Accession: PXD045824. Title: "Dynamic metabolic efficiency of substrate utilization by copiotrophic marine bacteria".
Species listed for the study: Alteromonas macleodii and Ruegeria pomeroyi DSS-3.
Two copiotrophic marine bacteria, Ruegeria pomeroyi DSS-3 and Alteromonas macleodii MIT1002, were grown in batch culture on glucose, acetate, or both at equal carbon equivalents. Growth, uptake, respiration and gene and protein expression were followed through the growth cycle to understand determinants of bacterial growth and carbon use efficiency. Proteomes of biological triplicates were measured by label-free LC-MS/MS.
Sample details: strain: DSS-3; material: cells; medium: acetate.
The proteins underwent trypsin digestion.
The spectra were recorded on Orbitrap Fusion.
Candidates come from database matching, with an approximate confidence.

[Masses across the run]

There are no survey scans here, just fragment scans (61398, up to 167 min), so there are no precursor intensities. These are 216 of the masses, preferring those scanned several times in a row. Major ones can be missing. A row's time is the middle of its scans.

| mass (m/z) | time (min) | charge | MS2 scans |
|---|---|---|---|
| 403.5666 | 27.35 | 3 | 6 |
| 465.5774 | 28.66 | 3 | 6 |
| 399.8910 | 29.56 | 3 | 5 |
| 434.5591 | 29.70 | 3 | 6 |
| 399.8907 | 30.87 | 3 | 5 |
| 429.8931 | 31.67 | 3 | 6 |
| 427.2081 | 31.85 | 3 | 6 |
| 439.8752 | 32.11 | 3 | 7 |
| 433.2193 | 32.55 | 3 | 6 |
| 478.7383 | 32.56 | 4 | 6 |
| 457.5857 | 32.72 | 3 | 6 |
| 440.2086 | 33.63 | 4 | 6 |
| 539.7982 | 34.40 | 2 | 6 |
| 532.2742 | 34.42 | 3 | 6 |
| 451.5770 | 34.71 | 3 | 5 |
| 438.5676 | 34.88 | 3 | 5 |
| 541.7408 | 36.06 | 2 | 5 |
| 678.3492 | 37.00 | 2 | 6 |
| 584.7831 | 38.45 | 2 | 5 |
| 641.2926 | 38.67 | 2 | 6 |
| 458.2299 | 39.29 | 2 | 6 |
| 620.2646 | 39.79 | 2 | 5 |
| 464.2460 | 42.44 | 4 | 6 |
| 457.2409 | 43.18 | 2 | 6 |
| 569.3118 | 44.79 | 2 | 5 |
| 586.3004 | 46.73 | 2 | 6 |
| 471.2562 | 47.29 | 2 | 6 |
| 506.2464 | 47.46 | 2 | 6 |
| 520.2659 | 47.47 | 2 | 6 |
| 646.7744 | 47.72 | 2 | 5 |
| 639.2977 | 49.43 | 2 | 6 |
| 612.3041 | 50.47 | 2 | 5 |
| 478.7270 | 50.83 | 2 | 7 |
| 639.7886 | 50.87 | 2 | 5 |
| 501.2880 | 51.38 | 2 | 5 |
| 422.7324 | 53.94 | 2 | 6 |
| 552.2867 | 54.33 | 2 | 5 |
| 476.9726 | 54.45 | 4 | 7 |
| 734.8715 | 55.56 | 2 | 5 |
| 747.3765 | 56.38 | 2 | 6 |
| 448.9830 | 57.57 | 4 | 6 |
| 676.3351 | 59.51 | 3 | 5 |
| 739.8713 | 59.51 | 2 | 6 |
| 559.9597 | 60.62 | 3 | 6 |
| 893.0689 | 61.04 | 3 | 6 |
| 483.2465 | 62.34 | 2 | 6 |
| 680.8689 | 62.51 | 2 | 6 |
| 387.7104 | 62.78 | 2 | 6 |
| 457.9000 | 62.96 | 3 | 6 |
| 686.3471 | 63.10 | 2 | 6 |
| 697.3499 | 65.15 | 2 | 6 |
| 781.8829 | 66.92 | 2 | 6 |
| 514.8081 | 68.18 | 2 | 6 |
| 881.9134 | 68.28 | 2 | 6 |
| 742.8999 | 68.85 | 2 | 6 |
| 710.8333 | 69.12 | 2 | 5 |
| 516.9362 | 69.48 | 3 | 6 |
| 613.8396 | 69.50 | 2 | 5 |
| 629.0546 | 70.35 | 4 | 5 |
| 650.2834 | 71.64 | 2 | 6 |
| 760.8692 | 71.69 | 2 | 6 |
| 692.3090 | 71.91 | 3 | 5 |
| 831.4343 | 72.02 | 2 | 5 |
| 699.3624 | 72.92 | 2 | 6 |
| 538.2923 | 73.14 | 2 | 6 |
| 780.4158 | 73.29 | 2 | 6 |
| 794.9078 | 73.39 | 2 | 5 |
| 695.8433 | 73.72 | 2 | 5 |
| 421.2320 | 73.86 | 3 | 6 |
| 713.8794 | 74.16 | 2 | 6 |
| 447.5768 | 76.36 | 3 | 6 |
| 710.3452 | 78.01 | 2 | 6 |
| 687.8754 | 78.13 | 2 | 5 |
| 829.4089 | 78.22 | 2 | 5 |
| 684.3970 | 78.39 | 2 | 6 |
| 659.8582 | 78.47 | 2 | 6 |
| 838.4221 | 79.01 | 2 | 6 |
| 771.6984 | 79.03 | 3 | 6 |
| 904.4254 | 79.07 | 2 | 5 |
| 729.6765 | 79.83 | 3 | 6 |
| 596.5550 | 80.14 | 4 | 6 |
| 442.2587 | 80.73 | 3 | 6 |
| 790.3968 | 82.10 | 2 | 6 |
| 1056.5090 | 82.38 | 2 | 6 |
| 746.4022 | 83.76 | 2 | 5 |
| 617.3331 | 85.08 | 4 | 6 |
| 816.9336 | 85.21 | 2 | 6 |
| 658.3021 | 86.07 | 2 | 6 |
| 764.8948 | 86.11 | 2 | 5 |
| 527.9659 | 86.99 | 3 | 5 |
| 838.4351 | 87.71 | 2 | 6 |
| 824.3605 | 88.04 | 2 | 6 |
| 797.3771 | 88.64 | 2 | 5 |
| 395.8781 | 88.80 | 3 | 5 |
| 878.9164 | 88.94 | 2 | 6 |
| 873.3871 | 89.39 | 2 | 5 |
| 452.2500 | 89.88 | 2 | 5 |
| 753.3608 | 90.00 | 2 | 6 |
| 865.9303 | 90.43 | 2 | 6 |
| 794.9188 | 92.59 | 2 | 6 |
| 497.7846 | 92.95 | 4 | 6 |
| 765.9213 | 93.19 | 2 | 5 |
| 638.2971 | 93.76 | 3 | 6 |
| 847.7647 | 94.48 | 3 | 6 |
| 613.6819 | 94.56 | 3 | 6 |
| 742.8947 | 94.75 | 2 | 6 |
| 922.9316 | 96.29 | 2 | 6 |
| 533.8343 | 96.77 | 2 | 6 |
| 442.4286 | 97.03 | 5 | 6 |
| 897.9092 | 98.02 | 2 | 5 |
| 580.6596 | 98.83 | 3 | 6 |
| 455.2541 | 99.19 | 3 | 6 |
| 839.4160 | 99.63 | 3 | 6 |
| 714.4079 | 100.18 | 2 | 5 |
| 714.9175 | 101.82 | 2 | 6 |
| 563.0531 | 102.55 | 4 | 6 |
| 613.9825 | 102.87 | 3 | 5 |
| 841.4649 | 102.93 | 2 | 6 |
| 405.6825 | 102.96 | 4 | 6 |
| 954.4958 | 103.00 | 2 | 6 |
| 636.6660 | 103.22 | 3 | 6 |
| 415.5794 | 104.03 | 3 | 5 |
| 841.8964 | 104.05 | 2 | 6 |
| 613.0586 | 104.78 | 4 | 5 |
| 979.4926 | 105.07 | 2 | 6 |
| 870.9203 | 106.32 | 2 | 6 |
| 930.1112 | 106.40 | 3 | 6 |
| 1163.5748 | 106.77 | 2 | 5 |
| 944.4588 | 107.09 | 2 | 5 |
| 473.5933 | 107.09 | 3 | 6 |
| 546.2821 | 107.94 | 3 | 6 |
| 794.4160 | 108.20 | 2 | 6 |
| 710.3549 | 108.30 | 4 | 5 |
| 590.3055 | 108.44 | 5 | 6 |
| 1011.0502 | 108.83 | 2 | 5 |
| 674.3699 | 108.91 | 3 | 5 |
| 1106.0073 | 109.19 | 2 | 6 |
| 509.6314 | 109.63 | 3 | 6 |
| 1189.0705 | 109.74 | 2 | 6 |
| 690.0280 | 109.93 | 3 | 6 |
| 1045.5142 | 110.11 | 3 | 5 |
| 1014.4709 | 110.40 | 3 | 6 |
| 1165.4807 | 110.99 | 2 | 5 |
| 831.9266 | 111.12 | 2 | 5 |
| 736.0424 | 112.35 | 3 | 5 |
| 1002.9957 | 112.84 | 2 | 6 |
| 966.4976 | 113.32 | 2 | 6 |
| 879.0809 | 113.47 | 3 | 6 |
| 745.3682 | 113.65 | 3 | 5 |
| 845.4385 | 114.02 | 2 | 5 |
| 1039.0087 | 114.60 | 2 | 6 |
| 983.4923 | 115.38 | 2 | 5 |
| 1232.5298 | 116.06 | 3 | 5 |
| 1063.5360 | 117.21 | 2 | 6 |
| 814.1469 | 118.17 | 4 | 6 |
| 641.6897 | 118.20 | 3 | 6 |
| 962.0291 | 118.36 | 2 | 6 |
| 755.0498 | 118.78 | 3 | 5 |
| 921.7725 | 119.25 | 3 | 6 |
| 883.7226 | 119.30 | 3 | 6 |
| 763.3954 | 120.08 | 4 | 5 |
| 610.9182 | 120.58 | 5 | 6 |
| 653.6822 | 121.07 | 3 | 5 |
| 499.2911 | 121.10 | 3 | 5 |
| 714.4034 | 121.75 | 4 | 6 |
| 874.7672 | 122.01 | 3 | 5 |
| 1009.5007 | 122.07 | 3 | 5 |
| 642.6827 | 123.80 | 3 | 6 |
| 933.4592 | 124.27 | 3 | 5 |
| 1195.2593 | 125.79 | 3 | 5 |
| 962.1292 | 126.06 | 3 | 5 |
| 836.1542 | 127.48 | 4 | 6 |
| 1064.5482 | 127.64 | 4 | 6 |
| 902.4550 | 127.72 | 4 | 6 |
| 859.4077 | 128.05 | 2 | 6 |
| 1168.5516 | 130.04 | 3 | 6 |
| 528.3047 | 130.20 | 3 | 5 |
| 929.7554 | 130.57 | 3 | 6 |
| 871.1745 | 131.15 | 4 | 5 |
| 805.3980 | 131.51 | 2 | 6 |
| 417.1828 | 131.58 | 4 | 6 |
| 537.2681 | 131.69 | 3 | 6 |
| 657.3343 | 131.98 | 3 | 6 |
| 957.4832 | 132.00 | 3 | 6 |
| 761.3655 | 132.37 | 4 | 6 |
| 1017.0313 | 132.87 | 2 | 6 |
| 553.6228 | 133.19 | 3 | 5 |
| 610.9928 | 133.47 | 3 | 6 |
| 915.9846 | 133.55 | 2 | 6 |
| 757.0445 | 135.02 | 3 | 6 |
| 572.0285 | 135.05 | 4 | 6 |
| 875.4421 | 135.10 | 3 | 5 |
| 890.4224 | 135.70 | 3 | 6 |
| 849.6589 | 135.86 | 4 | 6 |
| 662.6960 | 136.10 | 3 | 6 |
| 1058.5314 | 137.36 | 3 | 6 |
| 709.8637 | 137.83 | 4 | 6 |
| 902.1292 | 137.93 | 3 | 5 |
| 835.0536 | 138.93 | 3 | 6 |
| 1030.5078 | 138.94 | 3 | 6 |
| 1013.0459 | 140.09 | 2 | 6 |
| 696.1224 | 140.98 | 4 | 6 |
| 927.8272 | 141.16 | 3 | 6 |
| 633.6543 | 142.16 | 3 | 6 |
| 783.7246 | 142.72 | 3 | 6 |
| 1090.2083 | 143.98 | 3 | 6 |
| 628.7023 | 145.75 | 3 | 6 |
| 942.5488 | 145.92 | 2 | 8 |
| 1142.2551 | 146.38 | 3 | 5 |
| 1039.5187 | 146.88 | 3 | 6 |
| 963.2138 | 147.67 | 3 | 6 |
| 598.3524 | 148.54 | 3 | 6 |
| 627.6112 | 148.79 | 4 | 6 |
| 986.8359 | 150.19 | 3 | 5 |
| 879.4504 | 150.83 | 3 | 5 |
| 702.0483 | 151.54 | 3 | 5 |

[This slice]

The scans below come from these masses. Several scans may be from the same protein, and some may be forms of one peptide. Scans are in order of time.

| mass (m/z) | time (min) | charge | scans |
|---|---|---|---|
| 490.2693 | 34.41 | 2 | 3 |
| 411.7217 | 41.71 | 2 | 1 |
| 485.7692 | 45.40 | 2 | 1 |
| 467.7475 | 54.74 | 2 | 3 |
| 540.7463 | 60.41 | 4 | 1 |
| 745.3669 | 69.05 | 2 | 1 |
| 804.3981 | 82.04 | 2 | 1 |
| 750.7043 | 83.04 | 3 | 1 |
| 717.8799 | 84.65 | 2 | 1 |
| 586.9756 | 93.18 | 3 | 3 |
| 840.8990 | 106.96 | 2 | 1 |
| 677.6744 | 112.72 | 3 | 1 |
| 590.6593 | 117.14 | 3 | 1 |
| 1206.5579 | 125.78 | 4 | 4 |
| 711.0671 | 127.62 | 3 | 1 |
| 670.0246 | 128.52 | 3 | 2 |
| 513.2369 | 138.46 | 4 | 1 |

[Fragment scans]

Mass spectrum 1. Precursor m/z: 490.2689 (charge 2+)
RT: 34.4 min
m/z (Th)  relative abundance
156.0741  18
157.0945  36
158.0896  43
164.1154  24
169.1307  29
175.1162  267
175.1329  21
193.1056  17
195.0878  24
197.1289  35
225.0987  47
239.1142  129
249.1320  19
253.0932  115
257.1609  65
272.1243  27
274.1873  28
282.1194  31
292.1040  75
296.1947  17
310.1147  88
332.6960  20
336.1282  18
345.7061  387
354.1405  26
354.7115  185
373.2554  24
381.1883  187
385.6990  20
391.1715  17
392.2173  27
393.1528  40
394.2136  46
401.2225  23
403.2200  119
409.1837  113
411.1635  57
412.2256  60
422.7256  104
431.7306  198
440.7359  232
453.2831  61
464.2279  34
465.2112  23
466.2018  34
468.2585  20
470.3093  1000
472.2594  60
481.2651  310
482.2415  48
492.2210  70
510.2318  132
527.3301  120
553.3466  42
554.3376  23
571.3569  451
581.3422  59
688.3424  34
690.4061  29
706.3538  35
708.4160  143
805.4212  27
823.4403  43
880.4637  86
Interpreted peaks:
y_2 +VR	274.1873
y_3 +V	373.2554
y_4 +P	470.3093
y_5 +T	571.3569
y_6 +H	708.4160
y_6(2+)	354.7115
y_7 +D	823.4403
y_7(2+)	412.2256
y_8 +G	880.4637
y_8(2+)	440.7359
b_3 +VGD	272.1243
b_4 +H	409.1837
b_5 +T	510.2318
b_7 +PV	706.3538
b_8 +V	805.4212
y_2-17	257.1609
y_4-17	453.2831
y_5-18	553.3466
y_6-18	690.4061
y_6-18(2+)	345.7061
y_8-18(2+)	431.7306
b_4-18	391.1715
b_5-18	492.2210
b_7-18	688.3424
b_8-18(2+)	394.2136
a_4	381.1883
precursor-18(2+)	481.2651
internal PV	197.1289
internal DH-28	225.0987
internal HT	239.1142
internal DH	253.0932
internal PVV	296.1947
internal GDH	310.1147
internal DHT-18	336.1282
internal DHT	354.1405
internal GDHT	411.1635
Proposed sequence: VGDHTPVVR - almost certain
Source protein: cytochrome-c oxidase (ctaE, Q5LNY0)

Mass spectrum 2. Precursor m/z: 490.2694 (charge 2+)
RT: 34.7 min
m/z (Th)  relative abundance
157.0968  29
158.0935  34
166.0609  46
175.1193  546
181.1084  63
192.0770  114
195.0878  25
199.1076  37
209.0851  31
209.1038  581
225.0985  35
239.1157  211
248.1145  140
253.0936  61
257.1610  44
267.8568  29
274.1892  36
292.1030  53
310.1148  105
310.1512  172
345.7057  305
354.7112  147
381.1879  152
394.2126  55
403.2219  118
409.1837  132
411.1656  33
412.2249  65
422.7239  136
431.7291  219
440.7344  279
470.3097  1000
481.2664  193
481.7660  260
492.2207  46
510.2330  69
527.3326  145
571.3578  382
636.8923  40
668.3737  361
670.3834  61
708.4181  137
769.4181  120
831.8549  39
The same precursor as scan 1 and at about the same time. Recurring here: scan 1's b_5, y_2, y_4, y_5, y_6, y_6(2+), y_7(2+) and y_8(2+).
Interpreted peaks:
y_1 +R	175.1193
y_2 +V	274.1892
y_4 +PV	470.3097
y_5 +T	571.3578
y_6 +H	708.4181
y_6(2+)	354.7112
y_7(2+) +D	412.2249
y_8(2+) +G	440.7344
b_2 +VG	157.0968
b_4 +DH	409.1837
b_5 +T	510.2330
y_1-17	158.0935
y_2-17	257.1610
y_6-18(2+)	345.7057
y_7-18(2+)	403.2219
y_8-18(2+)	431.7291
b_5-18	492.2207
b_8-18(2+)	394.2126
a_4	381.1879
precursor-18(2+)	481.2664
internal TP	199.1076
internal DH-28	225.0985
internal HT	239.1157
internal DH	253.0936
internal GDH	310.1148
internal GDHT	411.1656
Proposed sequence: VGDHTPVVR - almost certain
Source protein: cytochrome-c oxidase (ctaE, Q5LNY0)

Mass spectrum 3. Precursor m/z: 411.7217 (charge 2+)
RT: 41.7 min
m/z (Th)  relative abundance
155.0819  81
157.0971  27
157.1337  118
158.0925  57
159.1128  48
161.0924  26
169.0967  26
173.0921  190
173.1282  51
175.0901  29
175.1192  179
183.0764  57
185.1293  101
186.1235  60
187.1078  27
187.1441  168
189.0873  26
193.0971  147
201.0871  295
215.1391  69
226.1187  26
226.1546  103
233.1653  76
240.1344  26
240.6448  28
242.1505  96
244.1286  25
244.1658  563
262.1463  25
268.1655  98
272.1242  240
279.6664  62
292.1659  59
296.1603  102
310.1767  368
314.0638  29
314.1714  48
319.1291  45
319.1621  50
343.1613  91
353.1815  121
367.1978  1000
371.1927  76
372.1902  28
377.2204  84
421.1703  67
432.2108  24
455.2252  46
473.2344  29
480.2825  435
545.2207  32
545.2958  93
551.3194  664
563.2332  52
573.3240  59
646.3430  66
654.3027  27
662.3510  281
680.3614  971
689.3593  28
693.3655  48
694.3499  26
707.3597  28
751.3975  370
Interpreted peaks:
y_2 +YK	310.1767
y_3 +G	367.1978
y_4 +I	480.2825
y_4(2+)	240.6448
y_5 +A	551.3194
y_6 +E	680.3614
y_7 +A	751.3975
b_3 +AAE	272.1242
b_4 +A	343.1613
y_2-18	292.1659
y_6-18	662.3510
a_3	244.1286
internal AI-28	157.1337
internal AE-28	173.0921
internal AE-18	183.0764
internal AI	185.1293
internal AE	201.0871
internal AIG	242.1505
internal EAI-18	296.1603
internal EAI	314.1714
internal EAIG	371.1927
Proposed sequence: AAEAIGYK - almost certain
Source protein: Methylcrotonyl-CoA carboxylase, alpha subunit (mccA, Q5LPR0)
Looks chimeric with: GKEGTITSVDPK [z=3] - b_2 186.1235, y_2 244.1658, b_4 372.1902, b_5 473.2344, y_5 545.2958, y_6 646.3430

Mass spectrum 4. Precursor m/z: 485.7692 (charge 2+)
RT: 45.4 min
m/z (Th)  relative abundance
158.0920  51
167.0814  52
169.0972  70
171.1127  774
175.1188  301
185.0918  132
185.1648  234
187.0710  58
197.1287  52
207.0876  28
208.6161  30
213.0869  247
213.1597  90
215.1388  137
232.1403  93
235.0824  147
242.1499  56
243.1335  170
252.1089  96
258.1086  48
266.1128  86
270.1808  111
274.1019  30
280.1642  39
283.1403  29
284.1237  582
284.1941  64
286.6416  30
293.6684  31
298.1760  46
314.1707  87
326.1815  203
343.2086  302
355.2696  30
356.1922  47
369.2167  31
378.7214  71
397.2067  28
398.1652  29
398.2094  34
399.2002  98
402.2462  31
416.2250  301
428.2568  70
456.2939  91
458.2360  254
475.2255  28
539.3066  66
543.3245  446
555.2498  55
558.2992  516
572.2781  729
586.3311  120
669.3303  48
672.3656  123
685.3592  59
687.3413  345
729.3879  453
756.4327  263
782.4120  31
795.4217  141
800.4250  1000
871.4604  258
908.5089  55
Interpreted peaks:
y_1 +R	175.1188
y_3 +PA	343.2086
y_4 +L	456.2939
y_5 +S	543.3245
y_6 +E	672.3656
y_7 +G	729.3879
y_8 +A	800.4250
y_9 +A	871.4604
b_2 +VA	171.1127
b_3 +A	242.1499
y_1-17	158.0920
y_3-17	326.1815
y_7-18(2+)	356.1922
y_8-18	782.4120
internal AGE	258.1086
internal GES	274.1019
internal SLP-18	280.1642
internal SLP	298.1760
Proposed sequence: VAAGESLPAR - almost certain
Source protein: Methylcrotonyl-CoA carboxylase, alpha subunit (mccA, Q5LPR0)
Looks chimeric with: NHPSLIGAQHQVR [z=3] - b_2 252.1089, y_3 402.2462, y_4 539.3066, y_7 795.4217, y_8 908.5089

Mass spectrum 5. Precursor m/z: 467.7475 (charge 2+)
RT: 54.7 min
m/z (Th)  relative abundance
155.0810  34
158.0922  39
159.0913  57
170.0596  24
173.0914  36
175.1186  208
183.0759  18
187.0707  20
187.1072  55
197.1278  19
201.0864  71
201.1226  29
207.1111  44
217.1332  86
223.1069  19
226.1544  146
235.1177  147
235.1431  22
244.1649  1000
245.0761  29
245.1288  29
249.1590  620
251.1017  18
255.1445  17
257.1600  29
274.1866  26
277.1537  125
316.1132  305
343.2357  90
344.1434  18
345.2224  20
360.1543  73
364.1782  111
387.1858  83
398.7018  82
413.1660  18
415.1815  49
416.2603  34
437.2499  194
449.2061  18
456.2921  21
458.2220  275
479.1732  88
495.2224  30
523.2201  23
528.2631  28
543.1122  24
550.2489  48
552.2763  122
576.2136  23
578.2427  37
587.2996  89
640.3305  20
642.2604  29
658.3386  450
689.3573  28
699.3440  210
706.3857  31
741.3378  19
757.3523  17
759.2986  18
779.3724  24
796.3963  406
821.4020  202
Interpreted peaks:
y_2 +PK	244.1649
y_3 +V	343.2357
y_5 +ED	587.2996
y_6 +A	658.3386
y_7 +Y	821.4020
b_2 +LY	277.1537
y_2-18	226.1544
y_6-18	640.3305
a_2	249.1590
internal AE-28	173.0914
internal AE-18	183.0759
internal VP	197.1278
internal AE	201.0864
internal ED	245.0761
internal AED	316.1132
internal EDV	344.1434
internal AEDV	415.1815
internal YAED	479.1732
Proposed sequence: LYAEDVPK - almost certain
Source protein: Methylcrotonyl-CoA carboxylase, alpha subunit (mccA, Q5LPR0)

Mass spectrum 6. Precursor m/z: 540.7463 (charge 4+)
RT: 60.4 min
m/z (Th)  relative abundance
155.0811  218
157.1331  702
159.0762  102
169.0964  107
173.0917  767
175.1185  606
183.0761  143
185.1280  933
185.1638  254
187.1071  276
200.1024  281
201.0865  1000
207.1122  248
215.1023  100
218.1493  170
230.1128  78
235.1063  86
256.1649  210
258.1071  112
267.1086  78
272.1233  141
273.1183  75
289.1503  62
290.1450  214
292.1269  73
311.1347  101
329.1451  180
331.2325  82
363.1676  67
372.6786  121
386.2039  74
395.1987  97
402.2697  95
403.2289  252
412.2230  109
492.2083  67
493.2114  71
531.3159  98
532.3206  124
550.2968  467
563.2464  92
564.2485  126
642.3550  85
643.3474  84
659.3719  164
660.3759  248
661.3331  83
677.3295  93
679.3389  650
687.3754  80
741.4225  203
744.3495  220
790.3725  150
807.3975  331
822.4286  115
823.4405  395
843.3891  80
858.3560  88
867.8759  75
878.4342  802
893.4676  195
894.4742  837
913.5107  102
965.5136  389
Interpreted peaks: none made
Proposed sequence: no confident match
Some peaks fit a peptide that may have been co-isolated: AEAQEFIDR [z=2] - y_1 175.1185, b_2 201.0865, b_3 272.1233, y_2 290.1450, y_3 403.2289, y_4 550.2968, y_5 679.3389, y_6 807.3975, y_7 878.4342

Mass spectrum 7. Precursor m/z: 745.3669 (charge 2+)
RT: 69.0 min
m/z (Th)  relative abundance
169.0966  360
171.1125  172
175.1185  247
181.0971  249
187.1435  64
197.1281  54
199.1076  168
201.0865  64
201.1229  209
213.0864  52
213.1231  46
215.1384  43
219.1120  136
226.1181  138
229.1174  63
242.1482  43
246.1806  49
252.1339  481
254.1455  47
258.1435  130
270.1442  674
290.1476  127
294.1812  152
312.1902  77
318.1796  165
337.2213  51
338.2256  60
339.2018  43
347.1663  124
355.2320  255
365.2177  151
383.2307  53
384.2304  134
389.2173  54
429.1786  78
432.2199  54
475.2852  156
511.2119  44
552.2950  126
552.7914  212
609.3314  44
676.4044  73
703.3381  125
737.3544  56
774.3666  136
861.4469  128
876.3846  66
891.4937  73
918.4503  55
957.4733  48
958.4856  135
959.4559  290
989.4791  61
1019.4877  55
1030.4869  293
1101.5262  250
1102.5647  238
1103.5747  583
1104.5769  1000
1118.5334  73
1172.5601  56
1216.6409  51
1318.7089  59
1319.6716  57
Interpreted peaks:
y_1 +R	175.1185
y_2 +D	290.1476
y_3 +G	347.1663
y_6 +VQE	703.3381
y_7 +A	774.3666
y_9 +GQ	959.4559
y_10 +A	1030.4869
y_11 +A	1101.5262
y_12 +A	1172.5601
b_2 +AV	171.1125
b_3 +F	318.1796
b_4 +A	389.2173
Proposed sequence: AVFAAAGQAVQEGDR - highly likely
Source protein: Methylcrotonyl-CoA carboxylase, alpha subunit (mccA, Q5LPR0)

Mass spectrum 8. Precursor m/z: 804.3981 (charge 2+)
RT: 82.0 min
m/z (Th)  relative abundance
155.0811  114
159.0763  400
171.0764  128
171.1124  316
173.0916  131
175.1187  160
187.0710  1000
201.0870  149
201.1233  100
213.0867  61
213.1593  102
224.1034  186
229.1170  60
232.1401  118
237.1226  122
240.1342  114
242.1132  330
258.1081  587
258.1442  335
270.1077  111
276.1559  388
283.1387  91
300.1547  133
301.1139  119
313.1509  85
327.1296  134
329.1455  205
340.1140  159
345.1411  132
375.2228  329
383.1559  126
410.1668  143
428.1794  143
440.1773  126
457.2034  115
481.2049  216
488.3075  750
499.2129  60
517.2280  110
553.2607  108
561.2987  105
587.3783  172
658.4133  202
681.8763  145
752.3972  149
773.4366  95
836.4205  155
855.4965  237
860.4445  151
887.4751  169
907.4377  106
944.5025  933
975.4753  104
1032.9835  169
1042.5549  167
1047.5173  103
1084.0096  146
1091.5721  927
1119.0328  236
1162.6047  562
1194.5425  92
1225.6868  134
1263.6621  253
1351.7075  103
Interpreted peaks:
y_2 +EK	276.1559
y_3 +V	375.2228
y_4 +L	488.3075
y_5 +V	587.3783
y_6 +A	658.4133
y_7 +D	773.4366
y_8 +N	887.4751
y_9 +G	944.5025
y_10 +F	1091.5721
y_11 +A	1162.6047
y_12 +T	1263.6621
b_2 +GE	187.0710
b_3 +A	258.1081
b_4 +S	345.1411
b_6 +TA	517.2280
y_2-18	258.1442
b_4-18	327.1296
b_5-18	428.1794
b_6-18	499.2129
a_2	159.0763
internal TA-18	155.0811
internal AV	171.1124
internal TA	173.0916
internal EA	201.0870
internal VE-28	201.1233
internal VL	213.1593
internal VE	229.1170
internal NDA	301.1139
Proposed sequence: GEASTAFGNDAVLVEK - almost certain
Source protein: Methylcrotonyl-CoA carboxylase, alpha subunit (mccA, Q5LPR0)

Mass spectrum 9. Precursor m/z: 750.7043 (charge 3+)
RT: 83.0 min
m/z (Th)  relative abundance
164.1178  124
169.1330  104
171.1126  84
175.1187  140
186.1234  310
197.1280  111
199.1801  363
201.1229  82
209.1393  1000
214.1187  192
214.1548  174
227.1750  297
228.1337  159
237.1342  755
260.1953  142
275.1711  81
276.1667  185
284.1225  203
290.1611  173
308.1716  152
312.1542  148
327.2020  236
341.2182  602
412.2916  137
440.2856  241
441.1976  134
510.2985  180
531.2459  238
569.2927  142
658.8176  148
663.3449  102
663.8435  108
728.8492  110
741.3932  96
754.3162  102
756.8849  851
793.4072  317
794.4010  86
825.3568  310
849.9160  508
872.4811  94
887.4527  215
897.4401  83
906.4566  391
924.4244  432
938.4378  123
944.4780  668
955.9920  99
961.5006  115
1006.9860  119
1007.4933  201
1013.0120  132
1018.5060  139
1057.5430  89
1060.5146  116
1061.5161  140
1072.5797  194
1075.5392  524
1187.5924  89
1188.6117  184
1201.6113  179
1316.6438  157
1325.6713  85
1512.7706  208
Interpreted peaks:
y_2 +LK	260.1953
y_4 +SY	510.2985
y_7 +PAD	793.4072
y_9 +PA	961.5006
y_10 +G	1018.5060
y_11 +G	1075.5392
y_12 +I	1188.6117
y_13 +H	1325.6713
y_13(2+)	663.3449
y_20(2+)	1006.9860
b_2 +HV	237.1342
b_3 +A	308.1716
b_7	754.3162
b_8 +A	825.3568
b_9 +V	924.4244
b_10(2+) +H	531.2459
b_15(2+)	728.8492
y_9-17	944.4780
y_11-18	1057.5430
y_18-17(2+)	897.4401
b_3-18	290.1611
a_2	209.1393
internal VA	171.1126
internal IGG	228.1337
internal PAD	284.1225
y_13(2+) 13C	663.8435
y_20(2+) 13C	1007.4933
Proposed sequence: HVAMADEAVHIGGPAPADSYLK at M+1 - almost certain
Source protein: Methylcrotonyl-CoA carboxylase, alpha subunit (mccA, Q5LPR0)

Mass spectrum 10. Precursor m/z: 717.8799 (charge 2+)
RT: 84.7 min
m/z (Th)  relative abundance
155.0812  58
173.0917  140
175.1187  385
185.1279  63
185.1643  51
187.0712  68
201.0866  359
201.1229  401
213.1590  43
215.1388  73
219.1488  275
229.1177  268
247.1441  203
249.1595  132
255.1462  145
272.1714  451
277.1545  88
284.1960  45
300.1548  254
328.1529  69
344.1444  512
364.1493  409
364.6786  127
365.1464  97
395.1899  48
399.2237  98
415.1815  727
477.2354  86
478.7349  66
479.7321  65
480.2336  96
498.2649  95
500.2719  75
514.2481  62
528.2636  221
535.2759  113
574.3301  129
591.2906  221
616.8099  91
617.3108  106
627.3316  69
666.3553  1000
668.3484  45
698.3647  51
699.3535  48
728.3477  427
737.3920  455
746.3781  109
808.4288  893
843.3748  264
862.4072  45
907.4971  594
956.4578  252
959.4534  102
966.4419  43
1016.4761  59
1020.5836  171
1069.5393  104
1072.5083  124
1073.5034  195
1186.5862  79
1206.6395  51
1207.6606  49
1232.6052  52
Interpreted peaks:
y_1 +R	175.1187
y_2 +P	272.1714
y_4 +PE	498.2649
y_6 +PA	666.3553
y_7 +A	737.3920
y_8 +A	808.4288
y_9 +V	907.4971
y_10 +L	1020.5836
y_12 +DA	1206.6395
b_2 +DI	229.1177
b_3 +D	344.1444
b_4 +A	415.1815
b_5 +L	528.2636
b_6 +V	627.3316
b_7 +A	698.3647
y_2-17	255.1462
a_2	201.1229
a_5	500.2719
internal AL	185.1279
internal LV-28	185.1643
internal DA	187.0712
internal LV	213.1590
internal ALV	284.1960
internal IDA	300.1548
internal PAPE	395.1899
internal DALV	399.2237
Proposed sequence: DIDALVAAPAPEPR - almost certain
Source protein: Methylcrotonyl-CoA carboxylase, alpha subunit (mccA, Q5LPR0)
Looks chimeric with: AEYLLDHGMLDR [z=2] - b_2 201.0866, b_3 364.1493, b_4 477.2354, y_5 591.2906, y_6 728.3477, y_7 843.3748, y_8 956.4578, y_9 1069.5393, y_10 1232.6052

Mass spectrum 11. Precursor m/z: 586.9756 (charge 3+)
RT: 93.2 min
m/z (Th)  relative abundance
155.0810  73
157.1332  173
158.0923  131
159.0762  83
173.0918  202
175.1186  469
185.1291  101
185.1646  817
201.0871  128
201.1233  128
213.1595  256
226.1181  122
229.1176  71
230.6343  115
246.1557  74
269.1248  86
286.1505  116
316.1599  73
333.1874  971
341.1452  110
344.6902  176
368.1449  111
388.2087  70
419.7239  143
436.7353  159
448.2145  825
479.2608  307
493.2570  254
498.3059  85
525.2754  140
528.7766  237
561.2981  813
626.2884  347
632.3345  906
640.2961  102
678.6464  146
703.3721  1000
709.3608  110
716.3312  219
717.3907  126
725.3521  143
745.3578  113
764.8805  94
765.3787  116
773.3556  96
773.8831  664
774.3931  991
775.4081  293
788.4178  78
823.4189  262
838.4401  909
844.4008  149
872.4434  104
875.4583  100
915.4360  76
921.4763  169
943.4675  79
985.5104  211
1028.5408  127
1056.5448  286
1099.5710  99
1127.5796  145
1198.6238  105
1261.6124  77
Interpreted peaks:
y_1 +R	175.1186
y_2 +A	246.1557
y_3 +S	333.1874
y_4 +D	448.2145
y_5 +L	561.2981
y_6 +A	632.3345
y_7 +A	703.3721
y_9 +FA	921.4763
y_12 +PQD	1261.6124
y_13(2+) +R	709.3608
y_14(2+) +E	773.8831
y_15(2+) +V	823.4189
b_2 +LV	213.1595
b_4 +ER	498.3059
b_7 +PQD	838.4401
b_7(2+)	419.7239
b_8 +F	985.5104
b_8(2+)	493.2570
b_9 +A	1056.5448
b_9(2+)	528.7766
b_10 +A	1127.5796
b_11 +A	1198.6238
y_1-17	158.0923
y_3-17	316.1599
y_14-18(2+)	764.8805
a_2	185.1646
internal AL-28	157.1332
internal SA	159.0762
internal AL	185.1291
internal VE-28	201.1233
internal PQ	226.1181
internal VE	229.1176
internal ER	286.1505
internal PQD	341.1452
y_14-18(2+) 13C	765.3787
Proposed sequence: LVERPQDFAAALDSAR - almost certain
Source protein: Methylcrotonyl-CoA carboxylase, alpha subunit (mccA, Q5LPR0)

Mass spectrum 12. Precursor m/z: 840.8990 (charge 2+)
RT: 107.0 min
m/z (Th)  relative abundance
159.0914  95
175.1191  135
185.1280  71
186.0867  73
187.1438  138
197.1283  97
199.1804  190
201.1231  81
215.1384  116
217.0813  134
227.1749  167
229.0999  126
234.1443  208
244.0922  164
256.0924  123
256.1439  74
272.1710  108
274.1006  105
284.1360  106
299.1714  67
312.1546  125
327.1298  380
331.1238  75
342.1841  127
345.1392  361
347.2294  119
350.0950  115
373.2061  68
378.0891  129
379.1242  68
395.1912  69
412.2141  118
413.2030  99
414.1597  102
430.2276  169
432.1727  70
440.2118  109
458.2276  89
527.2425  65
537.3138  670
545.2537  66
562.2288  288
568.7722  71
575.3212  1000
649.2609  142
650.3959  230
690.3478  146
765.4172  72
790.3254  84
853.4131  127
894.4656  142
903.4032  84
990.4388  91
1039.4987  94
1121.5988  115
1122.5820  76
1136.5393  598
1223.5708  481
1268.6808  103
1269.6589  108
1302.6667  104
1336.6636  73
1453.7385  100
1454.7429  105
Interpreted peaks:
y_2 +SK	234.1443
y_3 +I	347.2294
y_5 +PM	575.3212
y_6 +D	690.3478
y_7 +Y	853.4131
y_8 +W	1039.4987
y_9 +P	1136.5393
y_9(2+)	568.7722
y_10 +S	1223.5708
y_11 +I	1336.6636
b_3 +AGD	244.0922
b_4 +T	345.1392
b_5 +I	458.2276
b_6 +S	545.2537
b_4-18	327.1298
b_5-18	440.2118
b_6-18	527.2425
a_5	430.2276
internal TI-28	187.1438
internal TI-18	197.1283
internal IS	201.1231
internal TI	215.1384
internal DT	217.0813
internal PM	229.0999
internal GDT-18	256.0924
internal GDT	274.1006
internal PMI	342.1841
internal PWYD	562.2288
internal PWYDPM	790.3254
immonium W	159.0914
Proposed sequence: AGDTISPWYDPMISK - almost certain
Source protein: Methylcrotonyl-CoA carboxylase, alpha subunit (mccA, Q5LPR0)
Looks chimeric with: ILGQFNLEDIPPAPR [z=2] - y_1 175.1191, b_2 227.1749, y_2 272.1710, y_5 537.3138, y_6 650.3959, y_8 894.4656, y_10 1121.5988, y_13 1453.7385

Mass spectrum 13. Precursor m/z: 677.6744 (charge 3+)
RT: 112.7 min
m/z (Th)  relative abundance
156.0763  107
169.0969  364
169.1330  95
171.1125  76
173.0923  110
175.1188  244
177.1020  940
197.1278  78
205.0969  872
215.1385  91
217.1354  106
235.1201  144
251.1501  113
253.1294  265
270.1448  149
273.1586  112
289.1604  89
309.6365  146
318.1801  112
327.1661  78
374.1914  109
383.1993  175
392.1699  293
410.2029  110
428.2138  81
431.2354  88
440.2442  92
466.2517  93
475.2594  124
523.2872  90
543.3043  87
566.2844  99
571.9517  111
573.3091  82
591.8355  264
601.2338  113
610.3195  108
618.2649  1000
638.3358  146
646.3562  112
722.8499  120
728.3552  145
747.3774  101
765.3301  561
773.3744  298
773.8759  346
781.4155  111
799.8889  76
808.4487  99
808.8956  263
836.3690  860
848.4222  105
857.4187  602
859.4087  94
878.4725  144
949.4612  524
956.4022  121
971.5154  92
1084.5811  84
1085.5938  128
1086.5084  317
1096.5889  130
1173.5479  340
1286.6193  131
Interpreted peaks:
y_1 +R	175.1188
y_3 +GC[Carbamidomethyl]	392.1699
y_5 +PE	618.2649
y_5(2+)	309.6365
y_6 +F	765.3301
y_7 +A	836.3690
y_8 +L	949.4612
y_9 +H	1086.5084
y_10 +S	1173.5479
y_11 +L	1286.6193
y_13(2+) +GT	722.8499
y_14(2+) +T	773.3744
y_15(2+) +A	808.8956
y_16(2+) +P	857.4187
y_16(3+)	571.9517
b_2 +GF	205.0969
b_3 +L	318.1801
y_5-17	601.2338
y_15-18(2+)	799.8889
y_16-18(2+)	848.4222
a_2	177.1020
internal PA	169.0969
internal AT	173.0923
internal TL-18	197.1278
internal TL	215.1385
internal HL	251.1501
internal PAT	270.1448
internal PATG	327.1661
internal PATGT	428.2138
y_14(2+) 13C	773.8759
Proposed sequence: GFLPATGTLSHLAFPEGC[Carbamidomethyl]R - almost certain
Source protein: Methylcrotonyl-CoA carboxylase, alpha subunit (mccA, Q5LPR0)

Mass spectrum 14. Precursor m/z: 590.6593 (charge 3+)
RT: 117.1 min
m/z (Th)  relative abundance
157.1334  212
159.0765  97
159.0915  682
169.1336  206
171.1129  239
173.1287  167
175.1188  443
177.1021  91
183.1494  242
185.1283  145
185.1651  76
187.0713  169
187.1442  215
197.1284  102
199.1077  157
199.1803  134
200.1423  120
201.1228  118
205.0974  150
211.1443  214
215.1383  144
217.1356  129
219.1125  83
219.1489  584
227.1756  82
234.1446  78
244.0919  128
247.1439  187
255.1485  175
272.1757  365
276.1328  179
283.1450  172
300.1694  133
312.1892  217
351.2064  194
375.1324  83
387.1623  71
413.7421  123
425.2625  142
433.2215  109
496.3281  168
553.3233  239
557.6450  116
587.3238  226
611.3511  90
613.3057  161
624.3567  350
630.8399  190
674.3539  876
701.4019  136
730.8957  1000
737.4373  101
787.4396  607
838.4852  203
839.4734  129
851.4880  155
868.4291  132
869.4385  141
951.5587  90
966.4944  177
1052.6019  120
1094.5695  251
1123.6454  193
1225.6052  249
Interpreted peaks:
y_4	496.3281
y_5 +D	611.3511
y_7 +NL	838.4852
y_8 +I	951.5587
y_9 +T	1052.6019
y_10 +A	1123.6454
y_10-18(2+)	553.3233
Proposed sequence: AGEGFALATINLDHLVK at M+1 - more likely than not
Source protein: Glycosyl transferase, WecB/TagA/CpsF family (SPO0851, Q5LV51), if the peptide is right
Looks chimeric with: FVWLMGADNLAQLHR [z=3] - y_1 175.1188, b_2 247.1439, y_3 425.2625, b_3 433.2215, y_5 624.3567, y_6 737.4373, y_7 851.4880, y_10 1094.5695, y_11 1225.6052

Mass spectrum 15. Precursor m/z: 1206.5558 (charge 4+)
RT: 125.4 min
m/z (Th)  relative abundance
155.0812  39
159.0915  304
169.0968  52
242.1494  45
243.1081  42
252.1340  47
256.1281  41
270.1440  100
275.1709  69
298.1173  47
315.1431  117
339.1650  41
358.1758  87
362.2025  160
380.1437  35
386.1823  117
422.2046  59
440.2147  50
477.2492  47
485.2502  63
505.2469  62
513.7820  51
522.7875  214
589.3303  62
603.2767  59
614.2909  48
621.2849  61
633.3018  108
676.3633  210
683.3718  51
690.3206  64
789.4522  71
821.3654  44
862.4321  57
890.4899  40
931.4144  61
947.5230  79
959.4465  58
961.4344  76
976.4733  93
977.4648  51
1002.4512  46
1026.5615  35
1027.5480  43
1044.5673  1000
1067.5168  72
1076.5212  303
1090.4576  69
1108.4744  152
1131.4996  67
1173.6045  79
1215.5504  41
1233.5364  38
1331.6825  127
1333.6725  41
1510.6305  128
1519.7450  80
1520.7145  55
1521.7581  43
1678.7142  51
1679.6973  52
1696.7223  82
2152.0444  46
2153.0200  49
Interpreted peaks: none made
Proposed sequence: unassigned

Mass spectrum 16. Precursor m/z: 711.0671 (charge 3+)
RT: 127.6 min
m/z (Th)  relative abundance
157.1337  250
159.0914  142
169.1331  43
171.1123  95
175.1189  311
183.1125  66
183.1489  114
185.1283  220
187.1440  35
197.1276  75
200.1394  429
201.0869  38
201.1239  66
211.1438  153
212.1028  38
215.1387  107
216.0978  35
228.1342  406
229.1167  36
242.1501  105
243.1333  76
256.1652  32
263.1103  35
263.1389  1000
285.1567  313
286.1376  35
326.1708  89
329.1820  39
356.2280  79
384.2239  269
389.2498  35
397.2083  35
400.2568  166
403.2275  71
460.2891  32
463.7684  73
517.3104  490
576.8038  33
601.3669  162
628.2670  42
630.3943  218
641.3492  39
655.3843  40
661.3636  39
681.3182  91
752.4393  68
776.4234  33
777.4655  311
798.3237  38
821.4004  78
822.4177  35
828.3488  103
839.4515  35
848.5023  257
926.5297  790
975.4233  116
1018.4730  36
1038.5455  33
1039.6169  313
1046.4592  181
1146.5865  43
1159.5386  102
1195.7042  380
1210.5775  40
Interpreted peaks:
y_1 +R	175.1189
y_3 +LT	389.2498
y_4 +A	460.2891
y_5 +G	517.3104
y_6 +L	630.3943
y_7 +F	777.4655
y_8 +A	848.5023
b_2 +AL	185.1283
b_3 +A	256.1652
b_12-18	1038.5455
a_2	157.1337
internal GGT	216.0978
internal LAG	242.1501
internal QVG	285.1567
internal TQV	329.1820
Proposed sequence: ALAGTQVGGTVTNLAFLGALTR - highly likely
Source protein: Methylcrotonyl-CoA carboxylase, alpha subunit (mccA, Q5LPR0)

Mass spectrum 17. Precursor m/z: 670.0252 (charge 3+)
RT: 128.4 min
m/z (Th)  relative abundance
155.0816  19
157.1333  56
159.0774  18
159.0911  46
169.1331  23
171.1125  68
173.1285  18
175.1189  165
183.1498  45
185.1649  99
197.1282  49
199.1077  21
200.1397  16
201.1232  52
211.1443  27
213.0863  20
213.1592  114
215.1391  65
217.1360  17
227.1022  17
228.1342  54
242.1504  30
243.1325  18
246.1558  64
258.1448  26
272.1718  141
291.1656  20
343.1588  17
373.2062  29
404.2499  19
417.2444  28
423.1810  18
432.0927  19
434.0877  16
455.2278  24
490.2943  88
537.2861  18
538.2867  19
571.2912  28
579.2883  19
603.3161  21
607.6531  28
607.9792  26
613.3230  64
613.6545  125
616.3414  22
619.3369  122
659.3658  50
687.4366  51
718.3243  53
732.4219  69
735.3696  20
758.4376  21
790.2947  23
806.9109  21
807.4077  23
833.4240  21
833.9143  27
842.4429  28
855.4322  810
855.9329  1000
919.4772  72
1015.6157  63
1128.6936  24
Interpreted peaks: none made
Proposed sequence: no confident match

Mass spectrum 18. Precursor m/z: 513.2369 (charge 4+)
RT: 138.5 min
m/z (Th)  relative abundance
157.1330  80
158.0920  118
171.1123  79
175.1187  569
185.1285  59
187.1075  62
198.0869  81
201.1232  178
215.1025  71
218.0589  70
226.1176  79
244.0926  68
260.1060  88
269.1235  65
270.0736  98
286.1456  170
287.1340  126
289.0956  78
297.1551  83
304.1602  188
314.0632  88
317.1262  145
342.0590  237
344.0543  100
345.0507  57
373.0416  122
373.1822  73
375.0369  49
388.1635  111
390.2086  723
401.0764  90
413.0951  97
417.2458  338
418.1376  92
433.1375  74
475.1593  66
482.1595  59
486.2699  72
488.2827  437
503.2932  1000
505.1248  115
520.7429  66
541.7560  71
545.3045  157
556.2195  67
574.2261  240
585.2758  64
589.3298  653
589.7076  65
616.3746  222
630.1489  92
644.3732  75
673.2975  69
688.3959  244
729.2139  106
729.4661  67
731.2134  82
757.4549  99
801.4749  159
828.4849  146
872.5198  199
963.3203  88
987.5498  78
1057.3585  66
Interpreted peaks: none made
Proposed sequence: unknown

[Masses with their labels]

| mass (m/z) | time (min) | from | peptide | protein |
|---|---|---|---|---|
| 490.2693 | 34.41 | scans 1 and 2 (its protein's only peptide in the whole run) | VGDHTPVVR | ctaE (rests on one peptide) |
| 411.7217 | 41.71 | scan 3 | AAEAIGYK | mccA |
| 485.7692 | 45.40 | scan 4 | VAAGESLPAR | mccA |
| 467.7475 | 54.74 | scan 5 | LYAEDVPK | mccA |
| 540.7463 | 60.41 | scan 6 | unassigned | - |
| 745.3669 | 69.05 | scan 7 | AVFAAAGQAVQEGDR | mccA |
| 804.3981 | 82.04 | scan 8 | GEASTAFGNDAVLVEK | mccA |
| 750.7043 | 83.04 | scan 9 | HVAMADEAVHIGGPAPADSYLK at M+1 | mccA |
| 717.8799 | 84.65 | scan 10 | DIDALVAAPAPEPR | mccA |
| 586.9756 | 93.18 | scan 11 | LVERPQDFAAALDSAR | mccA |
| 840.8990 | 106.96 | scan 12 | AGDTISPWYDPMISK | mccA |
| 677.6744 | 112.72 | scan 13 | GFLPATGTLSHLAFPEGC[Carbamidomethyl]R | mccA |
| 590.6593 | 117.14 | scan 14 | AGEGFALATINLDHLVK at M+1 (uncertain) | Glycosyl transferase, WecB/TagA/CpsF family (Q5LV51), if the peptide is right |
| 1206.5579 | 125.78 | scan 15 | unassigned | - |
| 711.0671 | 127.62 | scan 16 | ALAGTQVGGTVTNLAFLGALTR | mccA |
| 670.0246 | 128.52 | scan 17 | unassigned | - |
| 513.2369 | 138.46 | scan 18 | unassigned | - |

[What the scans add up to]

- Scans 3, 4, 5, 7, 8, 9, 10, 11, 12, 13 and 16: 11 peptides of Methylcrotonyl-CoA carboxylase, alpha subunit (mccA, Q5LPR0). These scans cover residues 41-62, 170-201, 261-268, 319-328, 343-369, 376-390, 408-429, 446-459 and 585-599 of its 645 residues.